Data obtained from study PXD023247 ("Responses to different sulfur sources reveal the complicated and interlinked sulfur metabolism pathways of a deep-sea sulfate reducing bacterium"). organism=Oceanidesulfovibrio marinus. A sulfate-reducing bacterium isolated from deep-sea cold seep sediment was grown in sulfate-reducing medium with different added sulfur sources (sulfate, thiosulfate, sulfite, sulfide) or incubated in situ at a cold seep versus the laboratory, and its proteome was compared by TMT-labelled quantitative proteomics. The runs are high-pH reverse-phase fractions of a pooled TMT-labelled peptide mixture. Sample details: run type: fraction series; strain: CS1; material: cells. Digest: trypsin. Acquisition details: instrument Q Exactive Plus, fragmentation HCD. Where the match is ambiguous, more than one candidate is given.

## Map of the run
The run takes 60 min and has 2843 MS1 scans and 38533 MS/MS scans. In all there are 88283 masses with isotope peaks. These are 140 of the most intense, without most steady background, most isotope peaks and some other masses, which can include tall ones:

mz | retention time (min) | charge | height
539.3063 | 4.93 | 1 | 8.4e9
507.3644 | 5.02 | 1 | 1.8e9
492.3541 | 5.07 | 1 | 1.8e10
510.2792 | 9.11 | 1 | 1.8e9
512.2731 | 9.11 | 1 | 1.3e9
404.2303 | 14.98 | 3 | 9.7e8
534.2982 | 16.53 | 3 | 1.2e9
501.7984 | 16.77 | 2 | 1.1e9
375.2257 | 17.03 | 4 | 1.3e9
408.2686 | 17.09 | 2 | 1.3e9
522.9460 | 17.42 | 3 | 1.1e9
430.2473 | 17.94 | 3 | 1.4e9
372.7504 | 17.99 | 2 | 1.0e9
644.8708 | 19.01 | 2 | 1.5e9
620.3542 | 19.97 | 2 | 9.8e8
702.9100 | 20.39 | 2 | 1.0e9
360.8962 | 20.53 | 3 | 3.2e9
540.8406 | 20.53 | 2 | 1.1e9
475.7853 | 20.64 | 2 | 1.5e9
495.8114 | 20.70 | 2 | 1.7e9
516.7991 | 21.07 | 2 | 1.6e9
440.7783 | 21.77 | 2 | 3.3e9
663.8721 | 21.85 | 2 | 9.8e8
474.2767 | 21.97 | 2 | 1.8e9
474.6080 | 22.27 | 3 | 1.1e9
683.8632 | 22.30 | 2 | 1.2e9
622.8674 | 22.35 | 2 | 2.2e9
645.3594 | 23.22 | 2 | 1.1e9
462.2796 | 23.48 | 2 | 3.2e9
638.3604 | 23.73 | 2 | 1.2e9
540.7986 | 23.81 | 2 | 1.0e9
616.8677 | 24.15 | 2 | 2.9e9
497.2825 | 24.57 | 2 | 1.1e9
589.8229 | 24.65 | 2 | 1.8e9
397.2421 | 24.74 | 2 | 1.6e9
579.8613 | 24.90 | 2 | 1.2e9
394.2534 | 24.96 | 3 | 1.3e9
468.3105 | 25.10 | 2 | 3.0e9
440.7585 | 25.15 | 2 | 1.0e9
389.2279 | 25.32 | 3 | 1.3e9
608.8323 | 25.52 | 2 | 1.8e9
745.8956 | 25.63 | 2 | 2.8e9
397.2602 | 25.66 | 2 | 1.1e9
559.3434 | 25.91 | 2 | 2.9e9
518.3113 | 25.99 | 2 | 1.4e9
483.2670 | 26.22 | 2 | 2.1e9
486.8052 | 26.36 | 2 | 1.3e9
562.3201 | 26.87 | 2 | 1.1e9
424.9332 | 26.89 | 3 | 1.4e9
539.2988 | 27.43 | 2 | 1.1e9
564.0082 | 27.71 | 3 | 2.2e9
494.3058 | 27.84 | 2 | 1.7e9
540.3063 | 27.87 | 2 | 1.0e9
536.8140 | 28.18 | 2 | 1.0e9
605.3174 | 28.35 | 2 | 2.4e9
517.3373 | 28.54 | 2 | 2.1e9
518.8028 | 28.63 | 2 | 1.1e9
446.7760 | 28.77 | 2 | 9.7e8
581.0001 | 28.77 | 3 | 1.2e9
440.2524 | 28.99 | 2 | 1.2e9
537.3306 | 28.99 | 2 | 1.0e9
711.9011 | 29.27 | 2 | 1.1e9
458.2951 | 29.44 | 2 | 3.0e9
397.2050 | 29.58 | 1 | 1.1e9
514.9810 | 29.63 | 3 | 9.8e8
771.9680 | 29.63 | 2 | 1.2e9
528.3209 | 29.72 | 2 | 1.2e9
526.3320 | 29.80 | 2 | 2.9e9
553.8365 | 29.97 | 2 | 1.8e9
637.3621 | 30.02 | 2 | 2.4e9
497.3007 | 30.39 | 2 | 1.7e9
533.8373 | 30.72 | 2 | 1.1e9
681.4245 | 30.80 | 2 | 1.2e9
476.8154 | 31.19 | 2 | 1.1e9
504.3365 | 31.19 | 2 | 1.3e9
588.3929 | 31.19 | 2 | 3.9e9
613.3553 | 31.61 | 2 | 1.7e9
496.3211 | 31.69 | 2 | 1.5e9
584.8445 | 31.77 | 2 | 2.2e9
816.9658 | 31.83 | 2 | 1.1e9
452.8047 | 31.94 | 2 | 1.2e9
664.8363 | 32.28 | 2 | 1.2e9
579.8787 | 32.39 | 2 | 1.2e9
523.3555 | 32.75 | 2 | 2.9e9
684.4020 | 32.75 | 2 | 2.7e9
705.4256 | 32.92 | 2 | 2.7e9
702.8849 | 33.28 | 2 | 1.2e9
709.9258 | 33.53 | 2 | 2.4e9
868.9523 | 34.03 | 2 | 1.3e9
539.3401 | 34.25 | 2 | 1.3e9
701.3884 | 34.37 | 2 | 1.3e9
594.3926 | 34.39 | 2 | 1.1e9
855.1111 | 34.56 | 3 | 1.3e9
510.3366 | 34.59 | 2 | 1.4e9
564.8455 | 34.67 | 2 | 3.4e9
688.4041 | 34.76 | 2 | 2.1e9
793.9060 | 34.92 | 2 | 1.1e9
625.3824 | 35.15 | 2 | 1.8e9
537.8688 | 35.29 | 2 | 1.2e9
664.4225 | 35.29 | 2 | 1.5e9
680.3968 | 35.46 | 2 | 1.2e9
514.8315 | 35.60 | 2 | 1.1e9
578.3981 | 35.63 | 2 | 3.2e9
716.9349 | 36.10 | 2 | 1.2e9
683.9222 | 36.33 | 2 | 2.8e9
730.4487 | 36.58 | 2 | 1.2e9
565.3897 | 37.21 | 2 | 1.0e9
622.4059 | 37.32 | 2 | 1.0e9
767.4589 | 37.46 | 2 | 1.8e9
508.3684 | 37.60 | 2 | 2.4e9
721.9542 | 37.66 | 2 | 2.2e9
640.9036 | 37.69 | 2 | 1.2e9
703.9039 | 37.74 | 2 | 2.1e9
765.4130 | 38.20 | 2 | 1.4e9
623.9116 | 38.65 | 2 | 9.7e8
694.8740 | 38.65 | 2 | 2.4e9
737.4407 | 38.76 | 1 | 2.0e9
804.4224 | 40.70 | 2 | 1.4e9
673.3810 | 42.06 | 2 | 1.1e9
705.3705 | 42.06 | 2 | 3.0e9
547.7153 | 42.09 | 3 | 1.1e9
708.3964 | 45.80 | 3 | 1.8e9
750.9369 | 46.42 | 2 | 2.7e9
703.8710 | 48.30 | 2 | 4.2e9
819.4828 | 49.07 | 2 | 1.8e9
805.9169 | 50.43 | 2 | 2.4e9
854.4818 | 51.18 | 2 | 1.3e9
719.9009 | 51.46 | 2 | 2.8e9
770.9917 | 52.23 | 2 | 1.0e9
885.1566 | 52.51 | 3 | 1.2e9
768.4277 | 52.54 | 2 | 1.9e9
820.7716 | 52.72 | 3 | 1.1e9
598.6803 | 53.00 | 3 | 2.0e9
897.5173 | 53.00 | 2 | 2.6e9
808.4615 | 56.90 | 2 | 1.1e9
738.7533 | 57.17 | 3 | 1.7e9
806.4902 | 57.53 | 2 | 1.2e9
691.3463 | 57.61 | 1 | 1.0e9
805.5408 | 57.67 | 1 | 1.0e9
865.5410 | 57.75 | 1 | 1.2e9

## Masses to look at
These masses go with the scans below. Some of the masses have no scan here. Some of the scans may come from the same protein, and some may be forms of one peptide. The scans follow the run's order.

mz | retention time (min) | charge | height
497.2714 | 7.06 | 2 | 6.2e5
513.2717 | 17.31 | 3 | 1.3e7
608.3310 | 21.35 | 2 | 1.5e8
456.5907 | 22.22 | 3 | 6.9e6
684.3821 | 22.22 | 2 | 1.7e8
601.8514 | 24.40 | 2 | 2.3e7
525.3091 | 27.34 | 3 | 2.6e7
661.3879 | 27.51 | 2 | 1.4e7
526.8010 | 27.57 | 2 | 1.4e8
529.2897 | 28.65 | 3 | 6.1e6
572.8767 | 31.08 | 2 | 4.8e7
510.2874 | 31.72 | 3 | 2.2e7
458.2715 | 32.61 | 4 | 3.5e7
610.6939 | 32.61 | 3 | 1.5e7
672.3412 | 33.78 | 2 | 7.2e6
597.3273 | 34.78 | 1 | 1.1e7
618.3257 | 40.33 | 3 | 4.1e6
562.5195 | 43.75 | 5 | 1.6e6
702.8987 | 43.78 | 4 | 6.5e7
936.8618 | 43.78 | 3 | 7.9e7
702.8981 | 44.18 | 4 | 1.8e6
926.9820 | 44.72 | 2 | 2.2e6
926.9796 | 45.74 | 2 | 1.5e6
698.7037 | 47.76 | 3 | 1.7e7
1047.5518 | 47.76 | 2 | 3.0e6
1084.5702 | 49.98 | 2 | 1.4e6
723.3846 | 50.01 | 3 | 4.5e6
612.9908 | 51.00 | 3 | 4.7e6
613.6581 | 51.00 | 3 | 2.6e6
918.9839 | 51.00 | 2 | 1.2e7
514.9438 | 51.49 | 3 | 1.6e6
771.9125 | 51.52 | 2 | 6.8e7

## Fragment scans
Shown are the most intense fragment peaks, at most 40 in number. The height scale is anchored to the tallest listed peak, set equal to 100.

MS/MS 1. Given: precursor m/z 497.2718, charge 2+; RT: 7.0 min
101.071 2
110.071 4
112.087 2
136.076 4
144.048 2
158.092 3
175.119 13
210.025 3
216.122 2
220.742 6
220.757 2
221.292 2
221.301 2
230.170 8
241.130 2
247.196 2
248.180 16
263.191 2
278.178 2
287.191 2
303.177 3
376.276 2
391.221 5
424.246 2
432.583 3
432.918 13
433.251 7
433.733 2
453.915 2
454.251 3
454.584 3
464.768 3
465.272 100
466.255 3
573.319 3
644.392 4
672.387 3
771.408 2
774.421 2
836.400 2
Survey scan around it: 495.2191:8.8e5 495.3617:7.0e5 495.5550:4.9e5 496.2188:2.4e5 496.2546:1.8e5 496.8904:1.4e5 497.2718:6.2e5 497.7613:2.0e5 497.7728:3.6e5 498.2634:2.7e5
Best hit: [TMT6plex]-GTNAVM[Oxidation]R
Posterior probability: 90%
Fragment matches:
  112.087 R-NH3 immonium
  158.092 y1-NH3
  175.119 y1
  230.170 tag ion
  287.191 b1
  465.272 p-CH4SO²⁺
  573.319 b4
  644.392 a5
  672.387 b5

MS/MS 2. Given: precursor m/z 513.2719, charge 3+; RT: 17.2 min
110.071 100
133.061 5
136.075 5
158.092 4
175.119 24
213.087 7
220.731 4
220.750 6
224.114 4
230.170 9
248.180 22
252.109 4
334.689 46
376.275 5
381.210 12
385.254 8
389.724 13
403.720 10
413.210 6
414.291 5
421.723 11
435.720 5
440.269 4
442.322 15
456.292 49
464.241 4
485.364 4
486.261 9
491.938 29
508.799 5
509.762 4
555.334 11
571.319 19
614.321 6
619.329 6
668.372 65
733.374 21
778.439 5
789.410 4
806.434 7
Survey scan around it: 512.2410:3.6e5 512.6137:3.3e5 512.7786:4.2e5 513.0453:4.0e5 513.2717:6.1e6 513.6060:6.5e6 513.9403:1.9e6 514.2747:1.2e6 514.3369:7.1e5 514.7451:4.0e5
Best hit: [TMT6plex]-M[Oxidation]LENHPDAPLR
Posterior probability: 99%
Fragment matches:
  110.071 H immonium
  158.092 y1-NH3
  175.119 y1
  213.087 internal PD
  224.114 internal NH-CO
  230.170 tag ion
  252.109 internal NH
  334.689 y6²⁺
  385.254 y3
  435.720 b5²⁺
  456.292 y4
  491.938 p-CH4SO³⁺
  555.334 b3-CH4SO
  571.319 y5
  619.329 b3
  668.372 y6
  733.374 b4
  806.434 b5-CH4SO

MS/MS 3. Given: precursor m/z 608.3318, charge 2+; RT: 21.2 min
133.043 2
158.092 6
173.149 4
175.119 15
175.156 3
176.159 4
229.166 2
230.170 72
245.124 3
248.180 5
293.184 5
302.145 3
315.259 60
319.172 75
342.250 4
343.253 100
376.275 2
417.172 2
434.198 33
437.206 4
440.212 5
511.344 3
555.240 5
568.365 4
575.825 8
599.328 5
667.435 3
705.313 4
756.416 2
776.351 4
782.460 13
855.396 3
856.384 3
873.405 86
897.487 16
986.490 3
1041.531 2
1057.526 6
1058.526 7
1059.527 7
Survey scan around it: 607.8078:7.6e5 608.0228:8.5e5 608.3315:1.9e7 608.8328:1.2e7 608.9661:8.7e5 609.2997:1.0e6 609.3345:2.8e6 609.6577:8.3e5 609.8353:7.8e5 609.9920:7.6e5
Best hit: [TMT6plex]-IPAGVDDGSR
Posterior probability: 99%
Fragment matches:
  158.092 y1-NH3
  175.119 y1
  230.170 tag ion
  245.124 y2-NH3
  302.145 y3-NH3
  315.259 a1
  319.172 y3
  343.253 b1
  417.172 y4-NH3
  434.198 y4
  437.206 y9²⁺
  440.212 internal PAGVD
  511.344 b3
  555.240 internal PAGVDD
  568.365 b4
  599.328 p-H2O²⁺
  667.435 b5
  705.313 y7
  776.351 y8
  782.460 b6
  855.396 y9-H2O
  856.384 y9-NH3
  873.405 y9
  897.487 b7
  1041.531 b9

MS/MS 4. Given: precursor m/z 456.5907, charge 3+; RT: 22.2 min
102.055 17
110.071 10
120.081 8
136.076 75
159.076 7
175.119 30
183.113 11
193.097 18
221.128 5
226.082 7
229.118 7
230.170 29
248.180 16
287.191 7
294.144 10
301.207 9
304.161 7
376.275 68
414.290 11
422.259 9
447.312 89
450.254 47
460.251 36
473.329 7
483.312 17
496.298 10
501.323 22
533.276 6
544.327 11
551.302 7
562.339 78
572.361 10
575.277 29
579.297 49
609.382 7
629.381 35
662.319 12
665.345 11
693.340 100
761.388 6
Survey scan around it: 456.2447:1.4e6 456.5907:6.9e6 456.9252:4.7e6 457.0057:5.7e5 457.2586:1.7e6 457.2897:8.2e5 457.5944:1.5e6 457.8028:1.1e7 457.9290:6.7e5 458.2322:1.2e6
Best hit: [TMT6plex]-GYENIDAK[TMT6plex]
Posterior probability: 99%
Fragment matches:
  102.055 E immonium
  136.076 Y immonium
  229.118 internal ID
  230.170 tag ion
  287.191 b1
  376.275 y1
  422.259 a2
  447.312 y2
  450.254 b2
  544.327 y3-H2O
  551.302 a3
  562.339 y3
  579.297 b3
  665.345 a4
  693.340 b4
Probably co-isolated: [TMT6plex]-ALSAGYDGVER, charge 3, m/z 456.24; its peaks: y1 175.119, y2 304.161, b2 414.290, y4 460.251, b3 501.323, b4 572.361, y5 575.277, b5 629.381

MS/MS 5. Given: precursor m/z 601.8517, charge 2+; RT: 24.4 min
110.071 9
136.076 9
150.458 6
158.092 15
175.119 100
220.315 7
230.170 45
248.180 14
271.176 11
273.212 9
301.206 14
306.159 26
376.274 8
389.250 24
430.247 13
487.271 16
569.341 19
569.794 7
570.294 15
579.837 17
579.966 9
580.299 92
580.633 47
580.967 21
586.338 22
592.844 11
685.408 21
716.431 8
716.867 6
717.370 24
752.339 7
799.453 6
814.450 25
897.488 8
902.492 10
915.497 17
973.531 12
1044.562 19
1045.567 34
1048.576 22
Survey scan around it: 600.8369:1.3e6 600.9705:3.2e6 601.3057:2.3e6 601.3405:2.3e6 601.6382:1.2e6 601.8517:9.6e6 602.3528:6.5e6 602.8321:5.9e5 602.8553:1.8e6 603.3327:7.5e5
Best hit: [TMT6plex]-AGEVVETIR
Posterior probability: 99%
Fragment matches:
  158.092 y1-NH3
  175.119 y1
  230.170 tag ion
  271.176 y2-NH3
  273.212 a1
  301.206 b1
  389.250 y3
  487.271 b3
  586.338 b4
  592.844 p-H2O²⁺
  685.408 b5
  716.431 y6
  814.450 b6
  897.488 b7-H2O
  902.492 y8
  915.497 b7

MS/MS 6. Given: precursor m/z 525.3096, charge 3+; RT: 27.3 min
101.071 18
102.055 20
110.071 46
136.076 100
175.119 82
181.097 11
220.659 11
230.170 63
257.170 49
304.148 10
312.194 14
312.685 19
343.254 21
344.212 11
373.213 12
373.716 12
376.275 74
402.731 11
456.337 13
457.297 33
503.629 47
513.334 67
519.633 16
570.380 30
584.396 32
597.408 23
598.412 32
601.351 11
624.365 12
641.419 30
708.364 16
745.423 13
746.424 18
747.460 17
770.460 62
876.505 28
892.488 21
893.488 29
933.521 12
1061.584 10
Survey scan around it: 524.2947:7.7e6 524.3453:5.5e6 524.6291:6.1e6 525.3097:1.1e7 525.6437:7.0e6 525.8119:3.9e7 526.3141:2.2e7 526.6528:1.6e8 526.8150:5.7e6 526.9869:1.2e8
Best hit: [TMT6plex]-NLIAEYQHK[TMT6plex]
Posterior probability: 99%
Fragment matches:
  101.071 Q immonium
  102.055 E immonium
  110.071 H immonium
  136.076 Y immonium
  230.170 tag ion
  257.170 y2²⁺
  312.685 y3-NH3²⁺
  344.212 b1
  373.213 y7³⁺
  376.275 y1
  402.731 y4²⁺
  457.297 b2
  513.334 y2
  519.633 p-NH3³⁺
  570.380 b3
  624.365 y3-NH3
  641.419 b4
  770.460 b5
  933.521 b6
  1061.584 b7

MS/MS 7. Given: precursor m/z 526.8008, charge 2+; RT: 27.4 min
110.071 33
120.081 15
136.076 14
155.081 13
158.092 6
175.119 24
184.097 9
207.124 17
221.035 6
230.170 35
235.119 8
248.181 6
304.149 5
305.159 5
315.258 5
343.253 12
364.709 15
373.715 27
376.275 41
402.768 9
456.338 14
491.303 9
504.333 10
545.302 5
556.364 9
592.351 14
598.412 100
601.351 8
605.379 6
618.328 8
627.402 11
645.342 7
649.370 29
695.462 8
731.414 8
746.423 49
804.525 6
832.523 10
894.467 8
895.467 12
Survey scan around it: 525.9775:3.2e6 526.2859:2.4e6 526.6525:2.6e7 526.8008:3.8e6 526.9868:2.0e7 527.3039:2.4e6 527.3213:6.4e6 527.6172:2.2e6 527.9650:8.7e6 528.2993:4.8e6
Best hit: [TMT6plex]-EATSLFR
Posterior probability: 90%
Fragment matches:
  120.081 F immonium
  158.092 y1-NH3
  175.119 y1
  230.170 tag ion
  305.159 y2-NH3
  618.328 b4
  731.414 b5
Probably co-isolated: [TMT6plex]-LLAAPHPGTDK[TMT6plex], charge 3, m/z 526.65; its peaks: y1 376.275, b2 456.338, y2 491.303, y3 592.351, b4 598.412, y4 649.370, b5 695.462, y5 746.423, b6 832.523

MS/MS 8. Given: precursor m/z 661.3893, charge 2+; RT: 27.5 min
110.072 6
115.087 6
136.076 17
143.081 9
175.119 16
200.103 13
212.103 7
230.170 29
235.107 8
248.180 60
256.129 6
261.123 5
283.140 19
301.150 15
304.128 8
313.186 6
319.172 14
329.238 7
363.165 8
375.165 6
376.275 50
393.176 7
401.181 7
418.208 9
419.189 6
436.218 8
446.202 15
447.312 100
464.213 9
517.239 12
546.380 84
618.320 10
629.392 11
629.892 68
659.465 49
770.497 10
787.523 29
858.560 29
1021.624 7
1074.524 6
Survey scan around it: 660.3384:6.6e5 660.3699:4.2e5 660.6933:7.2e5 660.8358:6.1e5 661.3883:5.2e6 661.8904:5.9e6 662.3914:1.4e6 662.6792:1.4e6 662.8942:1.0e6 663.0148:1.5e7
Best hit: AAGTYAQLVAK[TMT6plex]
Posterior probability: 99%
Fragment matches:
  115.087 a2
  136.076 Y immonium
  143.081 b2
  200.103 b3
  230.170 tag ion
  235.107 internal YA
  283.140 b4-H2O
  301.150 b4
  313.186 internal AQL
  363.165 internal YAQ
  376.275 y1
  393.176 internal AGTY
  436.218 a5
  446.202 b5-H2O
  447.312 y2
  464.213 b5
  517.239 b6-H2O
  546.380 y3
  659.465 y4
  770.497 y5-NH3
  787.523 y5
  858.560 y6
  1021.624 y7

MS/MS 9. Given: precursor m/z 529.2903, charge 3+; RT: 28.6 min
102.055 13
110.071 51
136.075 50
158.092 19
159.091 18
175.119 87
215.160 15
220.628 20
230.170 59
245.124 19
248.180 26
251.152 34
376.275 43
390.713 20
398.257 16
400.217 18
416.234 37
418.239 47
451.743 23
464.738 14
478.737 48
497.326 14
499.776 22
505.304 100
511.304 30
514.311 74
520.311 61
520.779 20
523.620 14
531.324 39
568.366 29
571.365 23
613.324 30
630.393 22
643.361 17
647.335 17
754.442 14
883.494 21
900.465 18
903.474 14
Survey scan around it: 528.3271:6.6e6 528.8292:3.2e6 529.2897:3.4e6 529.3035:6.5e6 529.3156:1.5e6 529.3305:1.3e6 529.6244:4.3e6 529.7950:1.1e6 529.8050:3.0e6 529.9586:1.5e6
Best hit: [TMT6plex]-RDYYEVLGVSR
Posterior probability: 99%
Fragment matches:
  102.055 E immonium
  136.075 Y immonium
  158.092 y1-NH3
  175.119 y1
  230.170 tag ion
  245.124 y2-NH3
  251.152 b2²⁺
  418.239 y4
  478.737 b5²⁺
  531.324 y5
  613.324 b8²⁺
  630.393 y6
  647.335 b3-NH3

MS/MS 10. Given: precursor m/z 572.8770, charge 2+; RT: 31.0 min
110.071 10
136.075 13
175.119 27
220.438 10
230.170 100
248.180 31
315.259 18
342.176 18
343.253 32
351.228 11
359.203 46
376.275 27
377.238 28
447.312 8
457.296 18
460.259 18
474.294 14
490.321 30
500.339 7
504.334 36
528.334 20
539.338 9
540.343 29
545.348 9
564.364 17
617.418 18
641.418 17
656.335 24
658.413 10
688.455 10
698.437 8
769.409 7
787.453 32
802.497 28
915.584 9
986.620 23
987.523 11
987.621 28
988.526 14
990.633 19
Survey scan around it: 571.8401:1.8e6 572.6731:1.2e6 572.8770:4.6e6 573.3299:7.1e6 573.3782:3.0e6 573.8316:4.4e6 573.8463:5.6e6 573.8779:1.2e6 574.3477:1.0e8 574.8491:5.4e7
Best hit: [TMT6plex]-LNALGAK[TMT6plex]
Posterior probability: 99%
Fragment matches:
  230.170 tag ion
  315.259 a1
  343.253 b1
  376.275 y1
  447.312 y2
  457.296 b2
  500.339 a3
  504.334 y3
  528.334 b3
  564.364 p-NH3²⁺
  617.418 y4
  641.418 b4
  688.455 y5
  698.437 b5
  802.497 y6

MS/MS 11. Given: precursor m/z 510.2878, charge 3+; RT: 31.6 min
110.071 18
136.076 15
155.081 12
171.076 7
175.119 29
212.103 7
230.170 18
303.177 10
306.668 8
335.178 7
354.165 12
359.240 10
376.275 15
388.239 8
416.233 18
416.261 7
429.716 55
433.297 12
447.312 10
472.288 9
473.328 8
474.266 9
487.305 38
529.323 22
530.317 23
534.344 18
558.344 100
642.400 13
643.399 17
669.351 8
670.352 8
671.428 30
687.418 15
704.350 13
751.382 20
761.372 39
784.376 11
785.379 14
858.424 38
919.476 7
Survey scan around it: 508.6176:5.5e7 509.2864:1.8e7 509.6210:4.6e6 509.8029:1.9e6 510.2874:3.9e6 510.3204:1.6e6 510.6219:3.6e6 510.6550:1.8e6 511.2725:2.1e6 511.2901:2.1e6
Best hit: [TMT6plex]-ASVALPGGC[Carbamidomethyl]AIGAR
Posterior probability: 99%
Fragment matches:
  155.081 internal PG
  175.119 y1
  212.103 internal PGG
  230.170 tag ion
  303.177 y3
  388.239 b2
  416.261 y4
  429.716 y9²⁺
  487.305 b3
  558.344 b4
  671.428 b5
  704.350 y7
  761.372 y8
  858.424 y9

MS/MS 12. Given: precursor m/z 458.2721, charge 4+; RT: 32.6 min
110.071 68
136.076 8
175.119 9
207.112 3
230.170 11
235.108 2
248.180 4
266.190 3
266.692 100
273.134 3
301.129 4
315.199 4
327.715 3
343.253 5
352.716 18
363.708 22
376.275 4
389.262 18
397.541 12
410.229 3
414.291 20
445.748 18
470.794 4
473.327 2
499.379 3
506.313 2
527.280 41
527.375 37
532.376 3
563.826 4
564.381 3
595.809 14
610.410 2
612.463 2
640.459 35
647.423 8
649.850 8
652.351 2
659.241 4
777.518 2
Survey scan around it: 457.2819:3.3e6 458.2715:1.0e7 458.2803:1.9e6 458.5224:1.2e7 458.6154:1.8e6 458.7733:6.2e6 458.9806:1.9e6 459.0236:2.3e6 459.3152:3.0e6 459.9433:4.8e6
Best hit: [TMT6plex]-IALLHYADGDK[TMT6plex]R
Posterior probability: 99%
Fragment matches:
  110.071 H immonium
  136.076 Y immonium
  175.119 y1
  207.112 internal YA-CO
  230.170 tag ion
  235.108 internal YA
  266.692 y2²⁺
  273.134 internal HY-CO
  301.129 internal HY
  315.199 y3-H2O²⁺
  343.253 b1
  352.716 y4²⁺
  389.262 b5²⁺
  397.541 y8³⁺
  410.229 y5²⁺
  414.291 b2
  445.748 y6²⁺
  470.794 b6²⁺
  499.379 a3
  506.313 b7²⁺
  527.280 y7²⁺
  527.375 b3
  532.376 y2
  563.826 b8²⁺
  595.809 y8²⁺
  612.463 a4
  640.459 b4
  649.850 b10²⁺
  652.351 y9²⁺
  777.518 b5

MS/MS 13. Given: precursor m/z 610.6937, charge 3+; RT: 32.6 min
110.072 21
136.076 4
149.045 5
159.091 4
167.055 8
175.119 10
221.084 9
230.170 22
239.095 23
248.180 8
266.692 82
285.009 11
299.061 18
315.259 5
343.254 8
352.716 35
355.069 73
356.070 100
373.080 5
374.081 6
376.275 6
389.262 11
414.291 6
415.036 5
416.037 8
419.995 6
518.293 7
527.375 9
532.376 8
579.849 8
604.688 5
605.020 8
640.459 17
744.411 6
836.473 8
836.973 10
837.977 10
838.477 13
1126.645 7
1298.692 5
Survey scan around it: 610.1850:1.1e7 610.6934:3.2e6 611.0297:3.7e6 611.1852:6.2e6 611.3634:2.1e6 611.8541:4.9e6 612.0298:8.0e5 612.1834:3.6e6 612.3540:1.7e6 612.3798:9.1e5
Same neutral mass as scan 12, in a different charge state and at about the same time. Recurring here: scan 12's b2, b3, b4, b5²⁺, y1, y2, y2²⁺ and y4²⁺.
Best hit: [TMT6plex]-IALLHYADGDK[TMT6plex]R
Posterior probability: 99%
Fragment matches:
  110.072 H immonium
  136.076 Y immonium
  175.119 y1
  230.170 tag ion
  266.692 y2²⁺
  315.259 a1
  343.254 b1
  352.716 y4²⁺
  389.262 b5²⁺
  414.291 b2
  527.375 b3
  532.376 y2
  604.688 p-H2O³⁺
  605.020 p-NH3³⁺
  640.459 b4
  744.411 y11²⁺
  1126.645 b8
  1298.692 b10

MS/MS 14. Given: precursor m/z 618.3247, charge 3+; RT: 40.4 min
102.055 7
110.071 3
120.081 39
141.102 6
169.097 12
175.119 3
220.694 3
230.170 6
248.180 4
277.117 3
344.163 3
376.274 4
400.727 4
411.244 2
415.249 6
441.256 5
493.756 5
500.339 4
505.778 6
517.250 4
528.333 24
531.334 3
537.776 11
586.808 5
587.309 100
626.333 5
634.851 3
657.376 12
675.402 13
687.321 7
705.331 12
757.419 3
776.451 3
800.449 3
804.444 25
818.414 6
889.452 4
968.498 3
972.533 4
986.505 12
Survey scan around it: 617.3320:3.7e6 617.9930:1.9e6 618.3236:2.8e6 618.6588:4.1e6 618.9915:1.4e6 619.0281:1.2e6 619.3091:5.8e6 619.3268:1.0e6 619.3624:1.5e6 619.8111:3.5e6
Best hit: [TMT6plex]-AIQDFPM[Oxidation]TGLEVMR
Posterior probability: 40%
Runners-up: [TMT6plex]-AIQDFPMTGLEVM[Oxidation]R 20%
The fragments leave the site open.
Fragment matches (best match):
  102.055 E immonium
  120.081 F immonium
  175.119 y1
  230.170 tag ion
  517.250 y4-NH3
  657.376 b4
  776.451 a5
  804.444 b5

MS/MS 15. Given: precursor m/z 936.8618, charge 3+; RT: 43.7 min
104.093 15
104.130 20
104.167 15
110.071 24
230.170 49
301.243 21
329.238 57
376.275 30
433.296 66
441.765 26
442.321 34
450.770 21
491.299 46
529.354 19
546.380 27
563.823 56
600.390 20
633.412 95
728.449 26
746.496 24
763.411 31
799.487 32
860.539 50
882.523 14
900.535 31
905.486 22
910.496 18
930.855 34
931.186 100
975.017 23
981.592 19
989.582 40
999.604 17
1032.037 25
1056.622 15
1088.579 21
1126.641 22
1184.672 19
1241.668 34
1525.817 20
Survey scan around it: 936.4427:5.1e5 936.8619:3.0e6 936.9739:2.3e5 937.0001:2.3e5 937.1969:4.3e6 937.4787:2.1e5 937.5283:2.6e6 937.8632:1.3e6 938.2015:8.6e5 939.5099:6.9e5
Best hit: [TMT6plex]-VLSAGAATVGQVGNLDHENISLGK[TMT6plex]
Posterior probability: 99%
Fragment matches:
  110.071 H immonium
  230.170 tag ion
  301.243 a1
  329.238 b1
  376.275 y1
  433.296 y2
  442.321 b2
  529.354 b3
  546.380 y3
  563.823 y8²⁺
  600.390 b4
  633.412 y4
  728.449 b6
  746.496 y5
  763.411 y12²⁺
  799.487 b7
  860.539 y6
  882.523 b8-H2O
  900.535 b8
  905.486 y15²⁺
  910.496 b17²⁺
  930.855 p-H2O³⁺
  931.186 p-NH3³⁺
  975.017 b18²⁺
  981.592 b9-H2O
  989.582 y7
  999.604 b9
  1032.037 b19²⁺
  1056.622 b10
  1088.579 b20²⁺
  1126.641 y8
  1184.672 b11
  1241.668 y9
  1525.817 y12

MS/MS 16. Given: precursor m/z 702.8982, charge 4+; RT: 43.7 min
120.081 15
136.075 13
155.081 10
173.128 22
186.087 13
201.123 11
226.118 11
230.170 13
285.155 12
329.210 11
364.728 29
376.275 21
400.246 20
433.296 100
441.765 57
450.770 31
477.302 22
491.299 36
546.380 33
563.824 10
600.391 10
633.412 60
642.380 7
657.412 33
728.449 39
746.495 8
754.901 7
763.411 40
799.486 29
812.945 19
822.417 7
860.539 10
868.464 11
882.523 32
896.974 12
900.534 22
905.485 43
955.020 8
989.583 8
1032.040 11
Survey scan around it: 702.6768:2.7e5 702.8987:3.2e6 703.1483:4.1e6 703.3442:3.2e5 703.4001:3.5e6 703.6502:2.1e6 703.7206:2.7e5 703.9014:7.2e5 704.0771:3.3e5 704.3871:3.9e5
Same neutral mass as scan 15, in a different charge state and at about the same time. Recurring here: scan 15's y3, y4, y5, y6, y7, y8²⁺, y12²⁺ and y15²⁺.
Best hit: [TMT6plex]-VLSAGAATVGQVGNLDHENISLGK[TMT6plex]
Posterior probability: 99%
Fragment matches:
  173.128 internal LS-CO
  186.087 internal GQ
  201.123 internal LS
  230.170 tag ion
  285.155 internal VGQ
  376.275 y1
  433.296 y2
  546.380 y3
  563.824 y8²⁺
  600.391 b4
  633.412 y4
  657.412 b5
  728.449 b6
  746.495 y5
  754.901 y12-NH3²⁺
  763.411 y12²⁺
  799.486 b7
  812.945 y13²⁺
  860.539 y6
  868.464 y14-NH3²⁺
  882.523 b8-H2O
  896.974 y15-NH3²⁺
  900.534 b8
  905.485 y15²⁺
  955.020 y16²⁺
  989.583 y7
  1032.040 b19²⁺

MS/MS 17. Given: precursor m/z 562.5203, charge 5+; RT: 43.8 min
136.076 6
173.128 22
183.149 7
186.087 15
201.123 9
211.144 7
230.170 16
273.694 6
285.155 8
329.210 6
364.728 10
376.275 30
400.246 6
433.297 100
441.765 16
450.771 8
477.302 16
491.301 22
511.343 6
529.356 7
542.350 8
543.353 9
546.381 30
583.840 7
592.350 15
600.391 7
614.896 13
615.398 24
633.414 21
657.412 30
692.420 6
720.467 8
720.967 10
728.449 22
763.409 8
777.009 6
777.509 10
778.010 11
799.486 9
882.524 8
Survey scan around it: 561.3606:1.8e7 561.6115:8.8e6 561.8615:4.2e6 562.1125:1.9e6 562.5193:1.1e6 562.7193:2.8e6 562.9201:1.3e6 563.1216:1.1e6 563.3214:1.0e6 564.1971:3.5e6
Same neutral mass as scan 16, at another charge and at about the same time. Shared peaks include scan 16's b5, b6, b7, y1, y2, y3, y4 and y12²⁺.
Best hit: [TMT6plex]-VLSAGAATVGQVGNLDHENISLGK[TMT6plex]
Posterior probability: 90%
Fragment matches:
  173.128 internal LS-CO
  186.087 internal GQ
  201.123 internal LS
  230.170 tag ion
  273.694 y3²⁺
  285.155 internal VGQ
  376.275 y1
  433.297 y2
  511.343 b3-H2O
  529.356 b3
  546.381 y3
  600.391 b4
  615.398 y4-H2O
  633.414 y4
  657.412 b5
  728.449 b6
  763.409 y12²⁺
  799.486 b7
  882.524 b8-H2O

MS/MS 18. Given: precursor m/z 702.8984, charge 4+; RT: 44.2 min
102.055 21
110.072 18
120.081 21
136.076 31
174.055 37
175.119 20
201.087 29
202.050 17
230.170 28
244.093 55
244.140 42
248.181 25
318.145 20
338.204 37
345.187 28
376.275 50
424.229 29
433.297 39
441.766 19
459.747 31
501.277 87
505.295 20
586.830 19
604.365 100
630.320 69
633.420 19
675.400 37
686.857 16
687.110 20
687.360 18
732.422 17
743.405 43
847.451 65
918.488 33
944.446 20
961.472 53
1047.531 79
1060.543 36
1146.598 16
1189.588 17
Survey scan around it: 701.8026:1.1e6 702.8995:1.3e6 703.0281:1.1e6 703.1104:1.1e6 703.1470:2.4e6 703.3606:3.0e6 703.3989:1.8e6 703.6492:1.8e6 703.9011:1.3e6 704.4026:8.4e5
Same neutral mass as scan 17, in a different charge state and at about the same time. Recurring here: scan 17's y1, y2 and y4.
Best hit: [TMT6plex]-VLSAGAATVGQVGNLDHENISLGK[TMT6plex]
Posterior probability: 60%
Fragment matches:
  102.055 E immonium
  110.072 H immonium
  230.170 tag ion
  376.275 y1
  433.297 y2
  633.420 y4

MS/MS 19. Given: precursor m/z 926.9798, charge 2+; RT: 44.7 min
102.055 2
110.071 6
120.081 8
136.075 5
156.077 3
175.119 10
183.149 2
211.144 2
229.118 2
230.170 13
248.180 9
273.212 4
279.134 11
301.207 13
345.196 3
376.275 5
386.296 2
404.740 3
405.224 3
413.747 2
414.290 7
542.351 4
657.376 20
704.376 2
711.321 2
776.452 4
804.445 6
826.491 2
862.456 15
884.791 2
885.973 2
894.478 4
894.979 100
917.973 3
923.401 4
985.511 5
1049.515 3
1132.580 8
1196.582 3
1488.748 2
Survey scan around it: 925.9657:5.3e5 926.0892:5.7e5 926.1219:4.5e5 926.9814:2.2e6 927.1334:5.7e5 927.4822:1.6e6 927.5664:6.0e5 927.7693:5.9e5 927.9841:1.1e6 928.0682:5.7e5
Best hit: [TMT6plex]-AIQDFPM[Oxidation]TGLEVMR
Posterior probability: 98%
Fragment matches:
  102.055 E immonium
  120.081 F immonium
  175.119 y1
  230.170 tag ion
  273.212 a1
  301.207 b1
  386.296 a2
  405.224 y3
  414.290 b2
  542.351 b3
  657.376 b4
  704.376 y6
  776.452 a5
  804.445 b5
  894.979 p-CH4SO²⁺
  917.973 p-H2O²⁺
  985.511 y9-CH4SO
  1049.515 y9
  1132.580 y10-CH4SO
  1196.582 y10
  1488.748 y13-CH4SO

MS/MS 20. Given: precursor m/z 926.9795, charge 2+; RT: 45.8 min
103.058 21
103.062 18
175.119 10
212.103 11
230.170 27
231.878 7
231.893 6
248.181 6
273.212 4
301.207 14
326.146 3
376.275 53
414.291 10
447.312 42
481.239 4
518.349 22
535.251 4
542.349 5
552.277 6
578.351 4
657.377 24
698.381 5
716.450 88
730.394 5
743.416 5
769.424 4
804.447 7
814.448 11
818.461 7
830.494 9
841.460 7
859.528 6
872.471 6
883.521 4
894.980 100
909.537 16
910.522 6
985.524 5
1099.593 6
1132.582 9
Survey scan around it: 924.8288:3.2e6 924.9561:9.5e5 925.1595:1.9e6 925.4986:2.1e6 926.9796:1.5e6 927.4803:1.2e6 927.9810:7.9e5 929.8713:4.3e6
Best hit: [TMT6plex]-AIQDFPM[Oxidation]TGLEVMR
Posterior probability: 45%
Runners-up: [TMT6plex]-AIQDFPMTGLEVM[Oxidation]R 45%
The fragments leave the site open.
Fragment matches (best match):
  175.119 y1
  230.170 tag ion
  273.212 a1
  301.207 b1
  414.291 b2
  542.349 b3
  657.377 b4
  804.447 b5
  894.980 p-CH4SO²⁺
  1132.582 y10-CH4SO

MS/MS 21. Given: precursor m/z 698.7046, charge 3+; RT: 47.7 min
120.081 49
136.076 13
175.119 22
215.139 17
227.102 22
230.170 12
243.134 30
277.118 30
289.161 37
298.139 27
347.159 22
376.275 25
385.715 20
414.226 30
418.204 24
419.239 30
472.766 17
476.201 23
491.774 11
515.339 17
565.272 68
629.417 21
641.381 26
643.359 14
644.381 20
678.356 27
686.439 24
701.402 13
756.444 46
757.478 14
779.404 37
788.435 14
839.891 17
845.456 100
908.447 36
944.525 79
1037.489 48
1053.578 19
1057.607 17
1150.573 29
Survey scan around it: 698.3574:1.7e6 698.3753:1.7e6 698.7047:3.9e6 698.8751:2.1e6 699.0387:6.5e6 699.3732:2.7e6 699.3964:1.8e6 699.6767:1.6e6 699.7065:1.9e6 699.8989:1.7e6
Best hit: [TMT6plex]-TLAEGSGVIEETIFENR
Posterior probability: 99%
Fragment matches:
  120.081 F immonium
  175.119 y1
  215.139 internal TI
  230.170 tag ion
  243.134 internal IE
  277.118 internal FE
  289.161 y2
  418.204 y3
  515.339 b3
  565.272 y4
  644.381 b4
  678.356 y5
  701.402 b5
  779.404 y6
  788.435 b6
  845.456 b7
  908.447 y7
  944.525 b8
  1037.489 y8
  1057.607 b9
  1150.573 y9

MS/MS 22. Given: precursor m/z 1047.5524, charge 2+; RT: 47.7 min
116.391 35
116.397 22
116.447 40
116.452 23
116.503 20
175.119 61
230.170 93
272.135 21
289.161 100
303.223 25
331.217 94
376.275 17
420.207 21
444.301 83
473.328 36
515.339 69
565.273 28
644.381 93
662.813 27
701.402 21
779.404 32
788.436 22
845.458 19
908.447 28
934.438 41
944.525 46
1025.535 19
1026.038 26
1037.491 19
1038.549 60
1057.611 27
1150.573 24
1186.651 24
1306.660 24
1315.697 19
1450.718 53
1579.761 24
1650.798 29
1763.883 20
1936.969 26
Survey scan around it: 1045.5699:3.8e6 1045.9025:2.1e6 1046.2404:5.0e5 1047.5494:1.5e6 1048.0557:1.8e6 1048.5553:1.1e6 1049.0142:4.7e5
The same neutral mass as scan 21, at another charge and at about the same time. The peaks in common include scan 21's b9, y1, y2, y4, y6, y7, y8 and y9.
Best hit: [TMT6plex]-TLAEGSGVIEETIFENR
Posterior probability: 99%
Fragment matches:
  175.119 y1
  230.170 tag ion
  272.135 y2-NH3
  289.161 y2
  303.223 a1
  331.217 b1
  444.301 b2
  515.339 b3
  565.273 y4
  644.381 b4
  701.402 b5
  779.404 y6
  788.436 b6
  845.458 b7
  908.447 y7
  944.525 b8
  1037.491 y8
  1038.549 p-H2O²⁺
  1057.611 b9
  1150.573 y9
  1186.651 b10
  1306.660 y11
  1315.697 b11
  1450.718 y13
  1579.761 y14
  1650.798 y15
  1763.883 y16

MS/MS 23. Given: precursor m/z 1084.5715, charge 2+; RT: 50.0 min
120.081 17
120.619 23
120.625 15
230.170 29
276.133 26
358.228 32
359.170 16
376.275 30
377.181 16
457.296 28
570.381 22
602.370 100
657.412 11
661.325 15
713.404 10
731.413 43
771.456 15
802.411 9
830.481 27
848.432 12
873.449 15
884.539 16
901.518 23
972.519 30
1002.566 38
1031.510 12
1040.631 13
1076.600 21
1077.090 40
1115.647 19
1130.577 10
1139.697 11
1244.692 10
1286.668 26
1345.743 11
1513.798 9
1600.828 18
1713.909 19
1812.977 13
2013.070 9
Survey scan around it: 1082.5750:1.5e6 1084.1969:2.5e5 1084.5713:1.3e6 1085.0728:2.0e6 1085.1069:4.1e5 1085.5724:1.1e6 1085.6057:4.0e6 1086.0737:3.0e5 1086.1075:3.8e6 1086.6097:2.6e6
Best hit: FQTLADFTEITAVEPEK[TMT6plex]
Posterior probability: 99%
Fragment matches:
  120.081 F immonium
  230.170 tag ion
  276.133 b2
  359.170 b3-H2O
  376.275 y1
  377.181 b3
  602.370 y3
  713.404 y4-H2O
  731.413 y4
  830.481 y5
  901.518 y6
  1002.566 y7
  1115.647 y8
  1244.692 y9
  1345.743 y10

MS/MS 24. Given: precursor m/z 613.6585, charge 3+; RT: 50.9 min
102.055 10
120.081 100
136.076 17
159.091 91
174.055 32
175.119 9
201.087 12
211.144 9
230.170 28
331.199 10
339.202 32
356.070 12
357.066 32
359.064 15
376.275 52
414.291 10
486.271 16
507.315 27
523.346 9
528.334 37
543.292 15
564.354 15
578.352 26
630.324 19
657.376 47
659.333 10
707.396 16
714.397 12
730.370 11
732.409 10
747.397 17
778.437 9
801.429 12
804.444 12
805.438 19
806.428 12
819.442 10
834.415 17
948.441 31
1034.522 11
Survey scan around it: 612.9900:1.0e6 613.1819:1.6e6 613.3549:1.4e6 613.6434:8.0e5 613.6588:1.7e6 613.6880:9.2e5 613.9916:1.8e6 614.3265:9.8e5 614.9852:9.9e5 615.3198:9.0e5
Best hit: [TMT6plex]-AIQDFPMTGLEVMR selected as M+2
Posterior probability: 65%
Fragment matches:
  102.055 E immonium
  120.081 F immonium
  175.119 y1
  230.170 tag ion
  414.291 b2
  630.324 y5-NH3
  657.376 b4
  804.444 b5

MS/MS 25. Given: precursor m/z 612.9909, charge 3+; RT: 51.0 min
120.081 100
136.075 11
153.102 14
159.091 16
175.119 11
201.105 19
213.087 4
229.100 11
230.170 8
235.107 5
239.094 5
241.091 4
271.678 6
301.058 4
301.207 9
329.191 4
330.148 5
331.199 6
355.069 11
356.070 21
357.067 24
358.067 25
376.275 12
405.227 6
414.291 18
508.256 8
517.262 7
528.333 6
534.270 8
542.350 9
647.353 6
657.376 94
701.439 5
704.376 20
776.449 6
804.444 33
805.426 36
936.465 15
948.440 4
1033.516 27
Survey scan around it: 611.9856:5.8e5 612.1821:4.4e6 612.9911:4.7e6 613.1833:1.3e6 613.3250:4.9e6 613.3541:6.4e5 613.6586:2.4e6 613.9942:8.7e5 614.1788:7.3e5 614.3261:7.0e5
Compared with scan 19, the neutral mass is about 15.99 Da lighter. Shared peaks include that scan's b1, b2, b3, b4, b5, y1, y3 and y6. Moved by the same mass: that scan's y9 to 1033.516.
Best hit: [TMT6plex]-AIQDFPMTGLEVMR
Posterior probability: 99%
Fragment matches:
  120.081 F immonium
  175.119 y1
  201.105 internal PM-CO
  229.100 internal PM
  230.170 tag ion
  301.207 b1
  330.148 internal PMT
  405.227 y3
  414.291 b2
  508.256 y9-H2O²⁺
  517.262 y9²⁺
  534.270 y4
  542.350 b3
  647.353 y5
  657.376 b4
  704.376 y6
  776.449 a5
  804.444 b5
  805.426 y7
  936.465 y8
  1033.516 y9

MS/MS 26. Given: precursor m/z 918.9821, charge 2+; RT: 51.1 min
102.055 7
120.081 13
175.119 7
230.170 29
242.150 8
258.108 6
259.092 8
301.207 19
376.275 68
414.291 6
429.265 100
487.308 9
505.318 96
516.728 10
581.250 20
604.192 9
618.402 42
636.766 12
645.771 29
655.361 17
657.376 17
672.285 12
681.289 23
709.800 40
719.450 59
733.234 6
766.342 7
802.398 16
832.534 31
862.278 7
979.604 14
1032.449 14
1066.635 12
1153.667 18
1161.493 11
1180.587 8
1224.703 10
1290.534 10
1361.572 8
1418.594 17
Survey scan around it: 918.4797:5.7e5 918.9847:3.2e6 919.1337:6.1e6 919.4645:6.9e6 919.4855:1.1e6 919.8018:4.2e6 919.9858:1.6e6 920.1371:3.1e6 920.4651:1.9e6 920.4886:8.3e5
The same neutral mass as scan 25, at another charge and at about the same time. The peaks in common include that scan's b1, b2, b4 and y1.
Best hit: [TMT6plex]-AIQDFPMTGLEVMR
Posterior probability: 90%
Fragment matches:
  102.055 E immonium
  120.081 F immonium
  175.119 y1
  230.170 tag ion
  301.207 b1
  414.291 b2
  657.376 b4
  1180.587 y10
Probably co-isolated: [TMT6plex]-AQPEM[Oxidation]DDEEAGLASSFLTLEK[TMT6plex], charge 3, m/z 919.13; its peaks: y1 376.275, b2 429.265, y2 505.318, y3 618.402, b4 655.361, y4 719.450, b5 802.398, y5 832.534, y6 979.604, b7 1032.449, y7 1066.635, y8 1153.667, b8 1161.493, y9 1224.703, b9 1290.534, b10 1361.572, b11 1418.594

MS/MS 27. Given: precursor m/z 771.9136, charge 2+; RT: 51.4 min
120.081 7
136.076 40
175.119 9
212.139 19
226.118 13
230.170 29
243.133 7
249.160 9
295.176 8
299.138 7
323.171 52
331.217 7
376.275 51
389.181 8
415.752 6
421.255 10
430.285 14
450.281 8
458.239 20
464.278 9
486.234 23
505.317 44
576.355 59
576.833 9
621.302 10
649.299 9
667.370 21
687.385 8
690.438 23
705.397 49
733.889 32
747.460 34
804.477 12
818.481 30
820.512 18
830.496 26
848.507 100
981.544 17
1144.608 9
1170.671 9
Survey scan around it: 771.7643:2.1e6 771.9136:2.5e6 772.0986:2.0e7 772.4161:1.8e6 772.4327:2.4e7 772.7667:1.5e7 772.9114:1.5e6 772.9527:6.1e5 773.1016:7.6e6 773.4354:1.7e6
Best hit: [TMT6plex]-FTFPEGVDFVR
Posterior probability: 60%
Fragment matches:
  120.081 F immonium
  175.119 y1
  230.170 tag ion
  421.255 y3
Probably co-isolated: [TMT6plex]-TVFLGTPPQYYLEAEK[TMT6plex], charge 3, m/z 772.10; its peaks: y1 376.275, b2 430.285, y2 505.317, y3 576.355, b4 690.438, y4 705.397, b5 747.460, y5 818.481, b6 848.507, y6 981.544, y7 1144.608, b9 1170.671

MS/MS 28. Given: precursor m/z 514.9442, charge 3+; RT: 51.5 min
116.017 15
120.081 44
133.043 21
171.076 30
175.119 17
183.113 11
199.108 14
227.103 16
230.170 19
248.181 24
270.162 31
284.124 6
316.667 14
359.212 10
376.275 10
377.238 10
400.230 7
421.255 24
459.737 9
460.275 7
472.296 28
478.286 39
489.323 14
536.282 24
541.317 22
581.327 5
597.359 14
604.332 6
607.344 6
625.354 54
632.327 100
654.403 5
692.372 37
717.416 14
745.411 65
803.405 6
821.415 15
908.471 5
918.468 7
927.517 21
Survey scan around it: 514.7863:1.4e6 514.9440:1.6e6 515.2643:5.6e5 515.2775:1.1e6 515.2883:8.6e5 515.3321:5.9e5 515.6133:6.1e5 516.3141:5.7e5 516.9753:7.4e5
Best hit: [TMT6plex]-FTFPEGVDFVR
Posterior probability: 99%
Fragment matches:
  120.081 F immonium
  175.119 y1
  230.170 tag ion
  284.124 internal PEG
  377.238 b1
  421.255 y3
  459.737 y8²⁺
  460.275 b2-H2O
  478.286 b2
  536.282 y4
  597.359 a3
  607.344 b3-H2O
  625.354 b3
  692.372 y6
  803.405 y7-H2O
  821.415 y7
  908.471 b6
  918.468 y8

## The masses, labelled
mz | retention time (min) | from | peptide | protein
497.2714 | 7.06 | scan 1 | [TMT6plex]-GTNAVM[Oxidation]R | dnaJ
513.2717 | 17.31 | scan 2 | [TMT6plex]-M[Oxidation]LENHPDAPLR | Glycosyltransferase (A0A6P1ZIT0)
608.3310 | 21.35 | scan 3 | [TMT6plex]-IPAGVDDGSR | dnaJ
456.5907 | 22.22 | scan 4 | [TMT6plex]-GYENIDAK[TMT6plex] | murA
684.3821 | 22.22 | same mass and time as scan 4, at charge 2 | [TMT6plex]-GYENIDAK[TMT6plex] | murA
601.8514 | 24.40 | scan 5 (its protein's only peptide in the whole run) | [TMT6plex]-AGEVVETIR | atpA (rests on one peptide)
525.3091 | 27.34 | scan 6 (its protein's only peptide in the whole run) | [TMT6plex]-NLIAEYQHK[TMT6plex] | diguanylate cyclase (A0A6P1ZFQ7) (rests on one peptide)
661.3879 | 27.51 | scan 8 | AAGTYAQLVAK[TMT6plex] | rplB
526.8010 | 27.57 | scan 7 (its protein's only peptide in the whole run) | [TMT6plex]-EATSLFR | Helix-turn-helix transcriptional regulator (A0ABX6NEA5) (rests on one peptide)
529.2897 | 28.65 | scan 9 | [TMT6plex]-RDYYEVLGVSR | dnaJ
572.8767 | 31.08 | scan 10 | [TMT6plex]-LNALGAK[TMT6plex] | murA
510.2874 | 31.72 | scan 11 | [TMT6plex]-ASVALPGGC[Carbamidomethyl]AIGAR | murA
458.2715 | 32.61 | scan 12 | [TMT6plex]-IALLHYADGDK[TMT6plex]R | rplB
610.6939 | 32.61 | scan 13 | [TMT6plex]-IALLHYADGDK[TMT6plex]R | rplB
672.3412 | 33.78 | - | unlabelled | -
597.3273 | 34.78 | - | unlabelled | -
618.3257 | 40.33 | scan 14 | [TMT6plex]-AIQDFPM[Oxidation]TGLEVMR (only a guess) | Glycosyltransferase (A0A6P1ZIT0), if the peptide is right
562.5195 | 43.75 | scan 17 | [TMT6plex]-VLSAGAATVGQVGNLDHENISLGK[TMT6plex] | rplB
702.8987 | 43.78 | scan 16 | [TMT6plex]-VLSAGAATVGQVGNLDHENISLGK[TMT6plex] | rplB
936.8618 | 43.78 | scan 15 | [TMT6plex]-VLSAGAATVGQVGNLDHENISLGK[TMT6plex] | rplB
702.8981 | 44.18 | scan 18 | [TMT6plex]-VLSAGAATVGQVGNLDHENISLGK[TMT6plex] (uncertain) | rplB, if the peptide is right
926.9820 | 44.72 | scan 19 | [TMT6plex]-AIQDFPM[Oxidation]TGLEVMR | Glycosyltransferase (A0A6P1ZIT0)
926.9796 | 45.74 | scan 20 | [TMT6plex]-AIQDFPM[Oxidation]TGLEVMR (site uncertain) | Glycosyltransferase (A0A6P1ZIT0)
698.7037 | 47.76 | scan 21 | [TMT6plex]-TLAEGSGVIEETIFENR | murA
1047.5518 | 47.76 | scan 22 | [TMT6plex]-TLAEGSGVIEETIFENR | murA
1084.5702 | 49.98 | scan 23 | FQTLADFTEITAVEPEK[TMT6plex] | rplB
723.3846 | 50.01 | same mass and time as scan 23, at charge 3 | FQTLADFTEITAVEPEK[TMT6plex] | rplB
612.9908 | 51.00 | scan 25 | [TMT6plex]-AIQDFPMTGLEVMR | Glycosyltransferase (A0A6P1ZIT0)
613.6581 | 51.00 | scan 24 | [TMT6plex]-AIQDFPMTGLEVMR selected as M+2 (uncertain) | Glycosyltransferase (A0A6P1ZIT0), if the peptide is right
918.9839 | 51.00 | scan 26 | [TMT6plex]-AIQDFPMTGLEVMR | Glycosyltransferase (A0A6P1ZIT0)
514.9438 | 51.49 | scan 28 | [TMT6plex]-FTFPEGVDFVR | Glycosyltransferase (A0A6P1ZIT0)
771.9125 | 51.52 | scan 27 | [TMT6plex]-FTFPEGVDFVR (uncertain) | Glycosyltransferase (A0A6P1ZIT0), if the peptide is right

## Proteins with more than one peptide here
- Scans 1, 3 and 9: 3 peptides of Chaperone protein DnaJ (dnaJ, A0ABX6NNV1). These scans cover residues 5-15, 210-216 and 222-231 of its 377 residues.
- Scans 2, 19, 20, 25, 26 and 28: 3 peptides of Glycosyltransferase (DQK91_08370, A0A6P1ZIT0). These scans cover residues 50-60, 240-250 and 369-382 of its 393 residues. Scans 14, 24 and 27 may belong here too.
- Scans 4, 10, 11, 21 and 22: 4 peptides of UDP-N-acetylglucosamine 1-carboxyvinyltransferase (murA, A0ABX6NIE7). These scans cover residues 108-121, 317-333 and 400-414 of its 420 residues.
- Scans 8, 12, 13, 15, 16, 17 and 23: 4 peptides of Large ribosomal subunit protein uL2 (rplB, A0A6P1ZCN1). These scans cover residues 15-31, 91-102, 157-167 and 184-207 of its 276 residues. Scan 18 may belong here too.